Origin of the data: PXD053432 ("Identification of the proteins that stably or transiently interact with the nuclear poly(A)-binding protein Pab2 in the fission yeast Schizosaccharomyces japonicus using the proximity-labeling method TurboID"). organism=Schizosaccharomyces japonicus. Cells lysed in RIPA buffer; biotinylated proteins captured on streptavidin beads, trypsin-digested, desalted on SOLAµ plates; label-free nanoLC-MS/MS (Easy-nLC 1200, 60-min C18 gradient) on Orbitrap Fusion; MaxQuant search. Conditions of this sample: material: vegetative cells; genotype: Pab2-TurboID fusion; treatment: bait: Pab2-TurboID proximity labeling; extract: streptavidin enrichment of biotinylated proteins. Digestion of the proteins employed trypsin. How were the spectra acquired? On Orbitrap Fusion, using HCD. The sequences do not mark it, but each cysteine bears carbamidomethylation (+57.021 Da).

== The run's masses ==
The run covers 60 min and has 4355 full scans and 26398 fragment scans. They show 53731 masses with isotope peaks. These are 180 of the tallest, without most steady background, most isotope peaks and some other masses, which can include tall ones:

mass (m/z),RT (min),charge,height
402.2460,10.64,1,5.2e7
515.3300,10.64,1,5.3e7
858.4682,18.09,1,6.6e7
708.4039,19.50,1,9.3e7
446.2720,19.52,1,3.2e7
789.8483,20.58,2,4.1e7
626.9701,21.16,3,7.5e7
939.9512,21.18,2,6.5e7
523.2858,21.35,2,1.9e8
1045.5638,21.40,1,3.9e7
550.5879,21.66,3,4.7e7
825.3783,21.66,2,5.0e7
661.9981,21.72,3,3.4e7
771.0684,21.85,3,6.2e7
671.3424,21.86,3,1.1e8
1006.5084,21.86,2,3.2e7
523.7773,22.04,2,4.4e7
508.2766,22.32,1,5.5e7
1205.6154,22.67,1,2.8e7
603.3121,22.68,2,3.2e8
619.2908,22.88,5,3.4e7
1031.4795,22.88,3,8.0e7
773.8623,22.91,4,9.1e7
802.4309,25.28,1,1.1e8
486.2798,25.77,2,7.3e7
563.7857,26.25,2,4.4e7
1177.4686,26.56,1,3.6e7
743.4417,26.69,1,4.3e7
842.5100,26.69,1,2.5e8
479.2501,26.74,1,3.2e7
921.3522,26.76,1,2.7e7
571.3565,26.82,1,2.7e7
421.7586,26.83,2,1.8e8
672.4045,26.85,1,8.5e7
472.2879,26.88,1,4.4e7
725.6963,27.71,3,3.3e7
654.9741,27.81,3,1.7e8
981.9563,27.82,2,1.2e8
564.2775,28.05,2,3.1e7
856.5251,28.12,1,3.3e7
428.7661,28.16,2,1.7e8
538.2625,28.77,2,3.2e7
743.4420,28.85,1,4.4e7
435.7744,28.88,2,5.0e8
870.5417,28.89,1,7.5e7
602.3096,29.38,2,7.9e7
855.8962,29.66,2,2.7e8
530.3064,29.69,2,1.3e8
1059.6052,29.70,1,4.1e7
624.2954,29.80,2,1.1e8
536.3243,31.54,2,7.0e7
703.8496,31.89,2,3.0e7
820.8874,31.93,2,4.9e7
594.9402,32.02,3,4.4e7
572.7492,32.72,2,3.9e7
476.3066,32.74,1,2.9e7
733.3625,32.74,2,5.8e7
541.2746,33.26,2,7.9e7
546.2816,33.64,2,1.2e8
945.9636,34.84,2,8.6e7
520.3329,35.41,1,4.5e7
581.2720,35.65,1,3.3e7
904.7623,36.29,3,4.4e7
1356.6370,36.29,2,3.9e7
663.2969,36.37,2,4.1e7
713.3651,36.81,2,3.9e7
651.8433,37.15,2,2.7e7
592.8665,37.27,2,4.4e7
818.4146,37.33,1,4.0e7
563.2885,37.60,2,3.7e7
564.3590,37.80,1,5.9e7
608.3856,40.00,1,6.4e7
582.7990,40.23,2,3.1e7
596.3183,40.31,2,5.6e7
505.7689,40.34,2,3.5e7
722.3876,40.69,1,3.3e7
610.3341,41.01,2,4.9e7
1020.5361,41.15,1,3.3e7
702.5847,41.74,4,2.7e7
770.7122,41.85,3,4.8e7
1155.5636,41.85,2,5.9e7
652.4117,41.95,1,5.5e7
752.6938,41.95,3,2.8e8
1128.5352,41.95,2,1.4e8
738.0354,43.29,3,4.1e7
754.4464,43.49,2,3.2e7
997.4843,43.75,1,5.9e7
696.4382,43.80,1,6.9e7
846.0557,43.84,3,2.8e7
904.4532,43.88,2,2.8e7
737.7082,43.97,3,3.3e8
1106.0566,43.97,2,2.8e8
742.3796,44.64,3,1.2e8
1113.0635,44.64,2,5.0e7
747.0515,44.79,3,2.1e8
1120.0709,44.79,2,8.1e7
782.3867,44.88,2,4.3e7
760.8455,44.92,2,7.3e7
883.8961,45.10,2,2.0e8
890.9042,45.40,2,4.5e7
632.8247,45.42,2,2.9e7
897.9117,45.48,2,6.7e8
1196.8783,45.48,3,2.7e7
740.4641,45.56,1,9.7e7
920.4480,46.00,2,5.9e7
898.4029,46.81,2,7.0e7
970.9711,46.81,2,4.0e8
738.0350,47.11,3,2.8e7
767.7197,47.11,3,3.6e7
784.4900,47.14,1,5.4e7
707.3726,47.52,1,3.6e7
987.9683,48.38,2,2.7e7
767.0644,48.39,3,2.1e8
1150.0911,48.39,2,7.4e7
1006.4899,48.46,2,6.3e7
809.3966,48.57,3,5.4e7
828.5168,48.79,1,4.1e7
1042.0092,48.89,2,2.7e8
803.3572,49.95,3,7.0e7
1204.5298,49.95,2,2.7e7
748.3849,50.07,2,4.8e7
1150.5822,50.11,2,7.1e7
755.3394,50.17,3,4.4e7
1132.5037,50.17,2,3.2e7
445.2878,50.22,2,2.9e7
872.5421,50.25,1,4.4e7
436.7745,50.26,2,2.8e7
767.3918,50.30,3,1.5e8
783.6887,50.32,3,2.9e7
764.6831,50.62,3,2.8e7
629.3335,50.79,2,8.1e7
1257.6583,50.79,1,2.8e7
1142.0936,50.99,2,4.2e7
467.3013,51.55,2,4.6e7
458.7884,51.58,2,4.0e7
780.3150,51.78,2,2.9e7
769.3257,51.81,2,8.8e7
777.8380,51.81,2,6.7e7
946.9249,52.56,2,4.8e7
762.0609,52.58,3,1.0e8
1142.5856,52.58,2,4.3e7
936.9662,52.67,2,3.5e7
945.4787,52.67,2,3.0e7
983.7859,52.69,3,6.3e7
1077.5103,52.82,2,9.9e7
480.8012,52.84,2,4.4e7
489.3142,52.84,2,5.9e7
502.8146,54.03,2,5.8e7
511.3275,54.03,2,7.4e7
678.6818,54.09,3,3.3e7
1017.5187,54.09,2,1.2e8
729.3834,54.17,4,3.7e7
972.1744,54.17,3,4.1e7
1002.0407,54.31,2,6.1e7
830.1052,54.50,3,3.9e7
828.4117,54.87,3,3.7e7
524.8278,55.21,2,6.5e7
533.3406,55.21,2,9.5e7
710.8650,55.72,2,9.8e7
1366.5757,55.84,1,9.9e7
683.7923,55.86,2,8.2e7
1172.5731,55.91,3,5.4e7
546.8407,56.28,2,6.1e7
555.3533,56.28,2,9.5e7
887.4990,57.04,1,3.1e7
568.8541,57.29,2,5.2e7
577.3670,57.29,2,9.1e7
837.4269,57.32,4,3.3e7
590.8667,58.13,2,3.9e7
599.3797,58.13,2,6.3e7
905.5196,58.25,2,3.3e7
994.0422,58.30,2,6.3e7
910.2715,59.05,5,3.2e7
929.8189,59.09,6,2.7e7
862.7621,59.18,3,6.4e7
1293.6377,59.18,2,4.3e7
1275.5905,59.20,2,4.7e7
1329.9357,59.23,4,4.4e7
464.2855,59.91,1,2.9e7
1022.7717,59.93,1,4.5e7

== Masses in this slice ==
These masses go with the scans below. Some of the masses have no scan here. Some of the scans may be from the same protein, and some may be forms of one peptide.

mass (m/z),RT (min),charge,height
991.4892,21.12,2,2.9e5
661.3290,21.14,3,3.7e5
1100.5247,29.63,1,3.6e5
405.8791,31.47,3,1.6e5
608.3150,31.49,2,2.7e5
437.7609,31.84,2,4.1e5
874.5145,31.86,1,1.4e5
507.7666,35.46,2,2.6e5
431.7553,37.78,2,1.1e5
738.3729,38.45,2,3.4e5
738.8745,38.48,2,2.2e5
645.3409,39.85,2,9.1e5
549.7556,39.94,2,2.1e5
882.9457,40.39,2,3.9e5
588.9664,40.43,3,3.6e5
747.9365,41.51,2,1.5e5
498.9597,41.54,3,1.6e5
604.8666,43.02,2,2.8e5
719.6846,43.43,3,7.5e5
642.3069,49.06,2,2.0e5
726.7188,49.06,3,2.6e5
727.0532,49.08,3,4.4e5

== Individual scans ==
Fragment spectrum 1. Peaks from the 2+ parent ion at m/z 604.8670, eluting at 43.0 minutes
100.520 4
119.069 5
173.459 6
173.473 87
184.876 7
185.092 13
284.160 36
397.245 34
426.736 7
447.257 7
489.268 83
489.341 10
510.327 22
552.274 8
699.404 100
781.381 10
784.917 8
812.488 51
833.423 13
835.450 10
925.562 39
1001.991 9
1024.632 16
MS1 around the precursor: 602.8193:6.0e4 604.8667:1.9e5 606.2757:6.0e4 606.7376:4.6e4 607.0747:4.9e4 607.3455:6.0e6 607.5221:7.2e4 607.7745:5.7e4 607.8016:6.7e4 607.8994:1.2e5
Top candidate: SPVILPIPGTSK
Confidence: fairly high
Close rivals: none close
Source protein: NADP-dependent oxidoreductase domain-containing protein (SJAG_00242, B6JV40)
Fragment assignments: 699.404 = y7; 489.268 = y5; 812.488 = y8; 284.160 = b3; 397.245 = b4; 510.327 = b5; 1024.632 = y10; 185.092 = b2

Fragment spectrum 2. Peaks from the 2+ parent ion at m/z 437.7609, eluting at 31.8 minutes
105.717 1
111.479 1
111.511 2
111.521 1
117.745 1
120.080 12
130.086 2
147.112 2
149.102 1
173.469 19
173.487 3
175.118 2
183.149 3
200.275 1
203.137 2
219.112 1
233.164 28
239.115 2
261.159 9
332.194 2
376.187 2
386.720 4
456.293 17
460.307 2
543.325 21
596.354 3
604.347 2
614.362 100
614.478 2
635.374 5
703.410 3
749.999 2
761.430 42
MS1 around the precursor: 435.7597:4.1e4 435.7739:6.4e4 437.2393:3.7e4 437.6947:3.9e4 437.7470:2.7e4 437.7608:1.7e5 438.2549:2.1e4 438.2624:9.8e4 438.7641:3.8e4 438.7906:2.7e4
Top candidate: IFASPIAR
Confidence: high
Close rivals: none close
Source protein: Acetyltransferase component of pyruvate dehydrogenase complex (lat1, B6K1P7)
Fragment assignments: 614.362 = y6; 761.430 = y7; 233.164 = a2; 543.325 = y5; 456.293 = y4; 120.080 = immonium F; 261.159 = b2; 596.354 = y6-18; 175.118 = y1; 332.194 = b3; 219.112 = int. FA

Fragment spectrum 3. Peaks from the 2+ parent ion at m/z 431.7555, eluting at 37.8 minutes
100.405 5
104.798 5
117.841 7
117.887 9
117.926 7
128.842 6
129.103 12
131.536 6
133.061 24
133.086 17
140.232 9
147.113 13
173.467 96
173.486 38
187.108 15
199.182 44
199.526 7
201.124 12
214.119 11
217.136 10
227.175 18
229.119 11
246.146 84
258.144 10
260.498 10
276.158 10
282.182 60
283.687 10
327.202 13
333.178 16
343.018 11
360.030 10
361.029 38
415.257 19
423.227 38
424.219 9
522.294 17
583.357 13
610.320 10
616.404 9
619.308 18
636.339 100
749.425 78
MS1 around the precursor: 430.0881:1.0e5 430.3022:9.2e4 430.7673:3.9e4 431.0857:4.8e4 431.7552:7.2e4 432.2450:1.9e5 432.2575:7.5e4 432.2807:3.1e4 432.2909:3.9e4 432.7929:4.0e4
Top candidate: ILNVFEK
Confidence: high
Close rivals: none close
Source protein: H/ACA ribonucleoprotein complex non-core subunit NAF1 (naf1, B6K3E1)
Fragment assignments: 636.339 = y5; 749.425 = y6; 199.182 = a2; 423.227 = y3; 227.175 = b2; 619.308 = y5-17; 522.294 = y4; 147.113 = y1; 327.202 = int. LNV; 129.103 = y1-18; 258.144 = y2-18; 276.158 = y2

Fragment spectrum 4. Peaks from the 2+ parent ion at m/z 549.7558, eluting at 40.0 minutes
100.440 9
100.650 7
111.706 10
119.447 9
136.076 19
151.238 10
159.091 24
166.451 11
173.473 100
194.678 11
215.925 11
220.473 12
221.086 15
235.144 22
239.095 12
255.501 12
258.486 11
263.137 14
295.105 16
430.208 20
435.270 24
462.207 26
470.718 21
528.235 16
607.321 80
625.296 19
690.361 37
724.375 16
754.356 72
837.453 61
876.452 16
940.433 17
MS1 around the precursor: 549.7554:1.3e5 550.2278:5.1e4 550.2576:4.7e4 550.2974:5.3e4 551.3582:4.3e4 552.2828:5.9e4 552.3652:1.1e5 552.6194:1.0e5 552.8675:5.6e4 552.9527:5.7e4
Top candidate: SAWM[Oxidation]GDFIR
Confidence: high
Close rivals: none close
Source protein: Acetyltransferase component of pyruvate dehydrogenase complex (lat1, B6K1P7)
Fragment assignments: 607.321 = y5; 754.356 = y6; 462.207 = y7-17^2; 435.270 = y3; 159.091 = immonium W; 470.718 = y7^2; 940.433 = y7

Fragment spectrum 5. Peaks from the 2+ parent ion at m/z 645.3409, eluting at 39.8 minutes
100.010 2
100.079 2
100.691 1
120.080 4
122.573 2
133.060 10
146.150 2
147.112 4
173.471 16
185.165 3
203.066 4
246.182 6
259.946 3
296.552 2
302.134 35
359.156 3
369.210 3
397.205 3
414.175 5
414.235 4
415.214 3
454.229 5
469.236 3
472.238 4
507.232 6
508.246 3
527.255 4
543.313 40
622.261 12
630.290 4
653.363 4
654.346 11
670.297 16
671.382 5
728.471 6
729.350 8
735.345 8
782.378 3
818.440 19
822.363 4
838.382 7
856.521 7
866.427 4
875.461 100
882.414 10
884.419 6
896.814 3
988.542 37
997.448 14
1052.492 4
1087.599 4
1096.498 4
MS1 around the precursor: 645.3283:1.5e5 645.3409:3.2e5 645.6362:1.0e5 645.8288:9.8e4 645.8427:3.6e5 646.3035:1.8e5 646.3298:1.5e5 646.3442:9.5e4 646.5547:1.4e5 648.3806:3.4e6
Top candidate: SDVLGFQPAEVK
Confidence: high
Close rivals: none close
Source protein: Acetyltransferase component of pyruvate dehydrogenase complex (lat1, B6K1P7)
Fragment assignments: 875.461 = y8; 543.313 = y5; 988.542 = y9; 302.134 = b3; 818.440 = y7; 654.346 = y6-17; 729.350 = b7-18; 246.182 = y2; 671.382 = y6; 454.229 = b5-18; 653.363 = y6-18; 472.238 = b5; 203.066 = b2; 120.080 = immonium F; 147.112 = y1; 1087.599 = y10; 397.205 = b4-18; 415.214 = b4

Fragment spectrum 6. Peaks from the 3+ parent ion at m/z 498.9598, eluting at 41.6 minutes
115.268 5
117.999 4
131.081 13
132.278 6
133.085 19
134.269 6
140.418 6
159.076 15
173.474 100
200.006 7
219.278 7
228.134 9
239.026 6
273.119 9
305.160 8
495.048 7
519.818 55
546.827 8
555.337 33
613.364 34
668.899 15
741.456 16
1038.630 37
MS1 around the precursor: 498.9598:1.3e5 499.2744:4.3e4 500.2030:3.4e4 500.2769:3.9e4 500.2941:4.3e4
Top candidate: SANIAPSLKPLLDR
Confidence: high
Close rivals: none close
Source protein: ATP phosphoribosyltransferase (his1, B6K7N1)
Fragment assignments: 519.818 = y9^2; 1038.630 = y9; 613.364 = y5; 555.337 = y10^2; 741.456 = y6; 668.899 = y12^2; 159.076 = b2; 131.081 = a2; 228.134 = int. NI; 273.119 = b3; 546.827 = b11^2

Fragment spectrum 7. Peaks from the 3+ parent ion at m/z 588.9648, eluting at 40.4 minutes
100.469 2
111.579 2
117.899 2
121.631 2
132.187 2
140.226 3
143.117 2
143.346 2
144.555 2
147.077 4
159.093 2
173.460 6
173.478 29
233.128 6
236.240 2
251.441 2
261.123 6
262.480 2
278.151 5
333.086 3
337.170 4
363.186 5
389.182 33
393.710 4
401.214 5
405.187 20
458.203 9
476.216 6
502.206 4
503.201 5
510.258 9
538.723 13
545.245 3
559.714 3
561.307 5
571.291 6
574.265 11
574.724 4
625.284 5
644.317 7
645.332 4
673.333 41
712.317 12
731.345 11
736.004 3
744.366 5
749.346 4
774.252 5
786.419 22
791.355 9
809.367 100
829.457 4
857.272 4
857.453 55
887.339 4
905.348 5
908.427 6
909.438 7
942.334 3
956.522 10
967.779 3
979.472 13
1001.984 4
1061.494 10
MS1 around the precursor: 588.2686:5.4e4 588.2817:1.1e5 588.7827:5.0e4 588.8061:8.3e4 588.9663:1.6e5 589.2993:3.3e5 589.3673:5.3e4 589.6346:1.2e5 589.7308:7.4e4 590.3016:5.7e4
Top candidate: KLDGCVIAVPSDFSEK
Confidence: high
Close rivals: none close
Source protein: Heat shock protein Pdr13 (ssz1, B6JY51)
Fragment assignments: 809.367 = y7; 857.453 = b8; 673.333 = b6; 786.419 = b7; 405.187 = y7^2; 979.472 = y9; 712.317 = y6; 574.265 = b5; 956.522 = b9; 510.258 = y4; 791.355 = y7-18; 909.438 = y8 M+1; 908.427 = y8; 363.186 = y3; 625.284 = y5; 393.710 = b7^2; 829.457 = a8; 337.170 = b6^2; 333.086 = int. DGC

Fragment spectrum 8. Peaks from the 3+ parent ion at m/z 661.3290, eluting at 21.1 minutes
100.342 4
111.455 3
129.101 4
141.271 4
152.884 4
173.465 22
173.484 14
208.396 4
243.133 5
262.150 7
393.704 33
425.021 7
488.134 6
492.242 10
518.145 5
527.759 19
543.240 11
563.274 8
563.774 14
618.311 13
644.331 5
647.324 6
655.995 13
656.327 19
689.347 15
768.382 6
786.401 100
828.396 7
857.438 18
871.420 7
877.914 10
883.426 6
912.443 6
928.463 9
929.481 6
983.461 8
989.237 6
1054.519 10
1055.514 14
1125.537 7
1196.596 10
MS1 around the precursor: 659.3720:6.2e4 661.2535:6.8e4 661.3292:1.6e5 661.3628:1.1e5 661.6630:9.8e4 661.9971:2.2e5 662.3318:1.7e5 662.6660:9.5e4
Top candidate: LEDAKPEEAAAAPASSEAPK
Confidence: fairly high
Close rivals: none close
Source protein: Acetyltransferase component of pyruvate dehydrogenase complex (lat1, B6K1P7)
Fragment assignments: 786.401 = y8; 393.704 = y8^2; 527.759 = b10^2; 857.438 = y9; 689.347 = y7; 618.311 = y6; 543.240 = int. PASSEA; 1054.519 = b10; 1196.596 = b12; 492.242 = b9^2; 928.463 = y10; 563.274 = b11^2; 983.461 = b9; 1125.537 = b11; 912.443 = b8; 647.324 = b13^2; 768.382 = y8-18; 243.133 = b2

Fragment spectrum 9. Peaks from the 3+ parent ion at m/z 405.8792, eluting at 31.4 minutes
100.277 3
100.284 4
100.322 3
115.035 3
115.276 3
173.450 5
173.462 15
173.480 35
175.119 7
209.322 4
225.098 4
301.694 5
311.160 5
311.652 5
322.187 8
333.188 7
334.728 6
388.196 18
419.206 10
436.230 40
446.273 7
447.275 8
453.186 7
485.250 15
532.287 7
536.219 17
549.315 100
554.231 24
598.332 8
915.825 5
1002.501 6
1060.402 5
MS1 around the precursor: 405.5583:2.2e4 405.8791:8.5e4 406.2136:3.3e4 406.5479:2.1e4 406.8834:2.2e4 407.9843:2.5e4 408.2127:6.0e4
Top candidate: NSHNTILNFR
Confidence: high
Close rivals: none close
Source protein: Heat shock protein Pdr13 (ssz1, B6JY51)
Fragment assignments: 549.315 = y4; 436.230 = y3; 554.231 = b5; 536.219 = b5-18; 419.206 = y3-17; 322.187 = y2; 453.186 = b4; 175.119 = y1; 532.287 = y4-17; 225.098 = int. SH

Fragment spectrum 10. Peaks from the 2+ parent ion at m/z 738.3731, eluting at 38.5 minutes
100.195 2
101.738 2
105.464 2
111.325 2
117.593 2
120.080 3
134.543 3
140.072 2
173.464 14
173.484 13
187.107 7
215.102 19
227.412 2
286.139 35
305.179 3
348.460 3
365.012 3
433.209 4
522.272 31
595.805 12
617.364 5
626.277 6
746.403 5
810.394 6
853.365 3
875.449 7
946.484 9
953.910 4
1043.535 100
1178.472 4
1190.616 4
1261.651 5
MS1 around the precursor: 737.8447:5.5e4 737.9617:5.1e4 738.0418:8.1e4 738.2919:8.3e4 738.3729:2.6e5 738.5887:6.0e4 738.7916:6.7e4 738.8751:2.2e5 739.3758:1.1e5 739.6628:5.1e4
Top candidate: DVAFPAEEAQIASK
Confidence: high
Close rivals: none close
Source protein: H/ACA ribonucleoprotein complex non-core subunit NAF1 (naf1, B6K3E1)
Fragment assignments: 1043.535 = y10; 286.139 = b3; 522.272 = y10^2; 215.102 = b2; 595.805 = y11^2; 946.484 = y9; 187.107 = a2; 875.449 = y8; 626.277 = int. PAEEAQ; 617.364 = y6; 746.403 = y7; 1261.651 = y12; 433.209 = b4; 1190.616 = y11; 120.080 = immonium F; 305.179 = y3

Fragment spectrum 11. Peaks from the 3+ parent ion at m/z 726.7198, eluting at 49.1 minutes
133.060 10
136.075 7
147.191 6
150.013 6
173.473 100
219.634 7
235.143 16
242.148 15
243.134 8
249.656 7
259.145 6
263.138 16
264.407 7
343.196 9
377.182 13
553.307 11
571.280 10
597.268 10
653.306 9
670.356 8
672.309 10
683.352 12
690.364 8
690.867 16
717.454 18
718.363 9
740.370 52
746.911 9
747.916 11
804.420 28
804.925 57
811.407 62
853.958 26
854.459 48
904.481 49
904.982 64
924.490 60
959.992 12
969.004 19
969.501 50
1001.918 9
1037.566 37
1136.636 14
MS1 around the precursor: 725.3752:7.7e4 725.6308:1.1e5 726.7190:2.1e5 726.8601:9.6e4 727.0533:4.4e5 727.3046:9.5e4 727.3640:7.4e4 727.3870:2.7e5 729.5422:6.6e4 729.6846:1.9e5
Top candidate: AGLETVDINEVILAGGASHSPK
Confidence: high
Close rivals: none close
Source protein: Heat shock protein Pdr13 (ssz1, B6JY51)
Fragment assignments: 904.982 = y18^2 M+1; 811.407 = y9; 924.490 = y10; 740.370 = y8; 904.481 = y18^2; 854.459 = y17^2 M+1; 1037.566 = y11; 804.420 = y16^2; 853.958 = y17^2; 969.004 = y19^2; 242.148 = b3; 1136.636 = y12; 959.992 = y19-18^2; 683.352 = y7; 746.911 = y15^2; 690.364 = y14^2; 243.134 = int. LE

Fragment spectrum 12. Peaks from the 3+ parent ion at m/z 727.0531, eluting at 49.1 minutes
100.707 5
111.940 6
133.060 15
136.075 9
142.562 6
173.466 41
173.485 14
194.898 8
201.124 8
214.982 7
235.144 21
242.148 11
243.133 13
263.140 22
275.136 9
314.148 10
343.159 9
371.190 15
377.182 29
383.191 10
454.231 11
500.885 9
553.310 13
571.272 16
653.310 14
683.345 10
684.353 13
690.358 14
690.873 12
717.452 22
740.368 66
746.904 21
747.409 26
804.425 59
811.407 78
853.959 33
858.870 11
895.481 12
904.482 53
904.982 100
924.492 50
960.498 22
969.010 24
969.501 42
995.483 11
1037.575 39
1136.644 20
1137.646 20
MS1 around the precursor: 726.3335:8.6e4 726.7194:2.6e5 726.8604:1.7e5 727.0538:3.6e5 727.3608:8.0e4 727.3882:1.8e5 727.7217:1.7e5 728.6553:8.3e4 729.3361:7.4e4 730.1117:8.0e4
Top candidate: AGLETVDINEVILAGGASHSPK with an M+1 precursor
Confidence: high
Close rivals: none close
Source protein: Heat shock protein Pdr13 (ssz1, B6JY51)
Fragment assignments: 904.982 = y18^2 M+1; 811.407 = y9; 740.368 = y8; 804.425 = y16^2; 904.482 = y18^2; 924.492 = y10; 1037.575 = y11; 853.959 = y17^2; 747.409 = y15^2 M+1; 969.010 = y19^2; 960.498 = y19-17^2; 746.904 = y15^2; 1137.646 = y12 M+1; 1136.644 = y12; 371.190 = b4; 684.353 = y7 M+1; 243.133 = int. LE; 895.481 = y18-18^2; 454.231 = b5-18; 242.148 = b3; 683.345 = y7; 343.159 = int. DIN; 201.124 = int. TV

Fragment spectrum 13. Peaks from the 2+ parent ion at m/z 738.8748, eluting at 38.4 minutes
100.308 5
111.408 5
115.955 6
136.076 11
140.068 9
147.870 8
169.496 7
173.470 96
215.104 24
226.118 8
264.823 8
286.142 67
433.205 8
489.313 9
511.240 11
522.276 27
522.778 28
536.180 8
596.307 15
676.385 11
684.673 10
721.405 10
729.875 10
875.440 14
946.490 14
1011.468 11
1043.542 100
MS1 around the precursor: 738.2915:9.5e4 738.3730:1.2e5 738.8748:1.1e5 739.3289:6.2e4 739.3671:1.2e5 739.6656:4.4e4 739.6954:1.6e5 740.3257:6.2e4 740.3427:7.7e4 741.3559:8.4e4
Top candidate: DVAFPAEEAQIASK with an M+1 precursor
Confidence: fairly high
Close rivals: none close
Source protein: H/ACA ribonucleoprotein complex non-core subunit NAF1 (naf1, B6K3E1)
Fragment assignments: 1043.542 = y10; 286.142 = b3; 522.778 = y10^2 M+1; 522.276 = y10^2; 215.104 = b2; 946.490 = y9

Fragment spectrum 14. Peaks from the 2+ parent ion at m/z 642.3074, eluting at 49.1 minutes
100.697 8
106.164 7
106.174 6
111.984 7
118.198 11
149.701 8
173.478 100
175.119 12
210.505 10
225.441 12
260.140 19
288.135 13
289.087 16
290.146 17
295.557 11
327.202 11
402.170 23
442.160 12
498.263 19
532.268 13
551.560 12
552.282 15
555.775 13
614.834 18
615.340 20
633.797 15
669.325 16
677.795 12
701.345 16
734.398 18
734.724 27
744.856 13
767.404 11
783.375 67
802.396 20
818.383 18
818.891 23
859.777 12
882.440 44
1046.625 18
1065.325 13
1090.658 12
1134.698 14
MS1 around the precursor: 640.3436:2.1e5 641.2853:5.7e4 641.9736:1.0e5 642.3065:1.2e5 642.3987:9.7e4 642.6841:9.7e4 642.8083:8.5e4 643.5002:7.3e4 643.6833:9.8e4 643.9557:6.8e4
Top candidate: [Acetyl]-MDLVNHLEDR
Confidence: high
Close rivals: none close
Source protein: ATP phosphoribosyltransferase (his1, B6K7N1)
Fragment assignments: 783.375 = y6; 882.440 = y7; 402.170 = b3; 498.263 = y8^2; 290.146 = y2; 669.325 = y5; 289.087 = b2; 633.797 = precursor-17^2; 532.268 = y4; 555.775 = y9^2; 175.119 = y1; 327.202 = int. LVN

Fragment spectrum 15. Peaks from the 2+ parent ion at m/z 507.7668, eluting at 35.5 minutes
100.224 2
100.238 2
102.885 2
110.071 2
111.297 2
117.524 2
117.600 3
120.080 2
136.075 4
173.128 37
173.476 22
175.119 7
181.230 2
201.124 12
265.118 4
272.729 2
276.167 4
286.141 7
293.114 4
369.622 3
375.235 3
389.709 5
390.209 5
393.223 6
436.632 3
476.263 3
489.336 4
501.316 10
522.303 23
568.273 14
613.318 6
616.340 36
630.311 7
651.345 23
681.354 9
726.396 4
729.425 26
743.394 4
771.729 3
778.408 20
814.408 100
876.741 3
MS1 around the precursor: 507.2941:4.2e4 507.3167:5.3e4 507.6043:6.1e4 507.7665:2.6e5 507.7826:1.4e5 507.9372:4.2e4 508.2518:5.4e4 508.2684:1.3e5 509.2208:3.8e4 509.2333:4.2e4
Top candidate: TVYEFTVR
Confidence: fairly high
Close rivals: none close
Source protein: Heat shock protein Pdr13 (ssz1, B6JY51)
Fragment assignments: 814.408 = y6; 173.128 = a2; 522.303 = y4; 651.345 = y5; 201.124 = b2; 175.119 = y1; 265.118 = int. YE-28; 136.075 = immonium Y; 293.114 = int. YE; 375.235 = y3; 120.080 = immonium F

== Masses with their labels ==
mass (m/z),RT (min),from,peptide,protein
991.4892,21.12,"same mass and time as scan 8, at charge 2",LEDAKPEEAAAAPASSEAPK,lat1
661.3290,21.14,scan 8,LEDAKPEEAAAAPASSEAPK,lat1
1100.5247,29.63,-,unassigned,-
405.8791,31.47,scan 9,NSHNTILNFR,ssz1
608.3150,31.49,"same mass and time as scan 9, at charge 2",NSHNTILNFR,ssz1
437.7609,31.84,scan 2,IFASPIAR,lat1
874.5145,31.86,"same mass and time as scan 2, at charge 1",IFASPIAR,lat1
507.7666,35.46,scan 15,TVYEFTVR,ssz1
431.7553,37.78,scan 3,ILNVFEK,naf1
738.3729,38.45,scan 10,DVAFPAEEAQIASK,naf1
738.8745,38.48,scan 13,DVAFPAEEAQIASK with an M+1 precursor,naf1
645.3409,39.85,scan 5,SDVLGFQPAEVK,lat1
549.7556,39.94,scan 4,SAWM[Oxidation]GDFIR,lat1
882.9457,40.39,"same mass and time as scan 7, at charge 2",KLDGCVIAVPSDFSEK,ssz1
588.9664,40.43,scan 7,KLDGCVIAVPSDFSEK,ssz1
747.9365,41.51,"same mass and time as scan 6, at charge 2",SANIAPSLKPLLDR,his1
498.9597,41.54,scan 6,SANIAPSLKPLLDR,his1
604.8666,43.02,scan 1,SPVILPIPGTSK,NADP-dependent oxidoreductase domain-containing protein (B6JV40)
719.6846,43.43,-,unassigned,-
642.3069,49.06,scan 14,[Acetyl]-MDLVNHLEDR,his1
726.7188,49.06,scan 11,AGLETVDINEVILAGGASHSPK,ssz1
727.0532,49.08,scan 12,AGLETVDINEVILAGGASHSPK with an M+1 precursor,ssz1

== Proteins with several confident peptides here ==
- Scans 2, 4, 5 and 8: 4 peptides of Acetyltransferase component of pyruvate dehydrogenase complex (lat1, B6K1P7). These scans cover residues 143-162, 189-196, 221-232 and 329-337 of its 481 residues.
- Scans 3, 10 and 13: 2 peptides of H/ACA ribonucleoprotein complex non-core subunit NAF1 (naf1, B6K3E1). These scans cover residues 45-58 and 262-268 of its 556 residues.
- Scans 6 and 14: 2 peptides of ATP phosphoribosyltransferase (his1, B6K7N1). These scans cover residues 1-10 and 211-224 of its 310 residues.
- Scans 7, 9, 11, 12 and 15: 4 peptides of Heat shock protein Pdr13 (ssz1, B6JY51). These scans cover residues 66-75, 123-130, 146-161 and 332-353 of its 546 residues.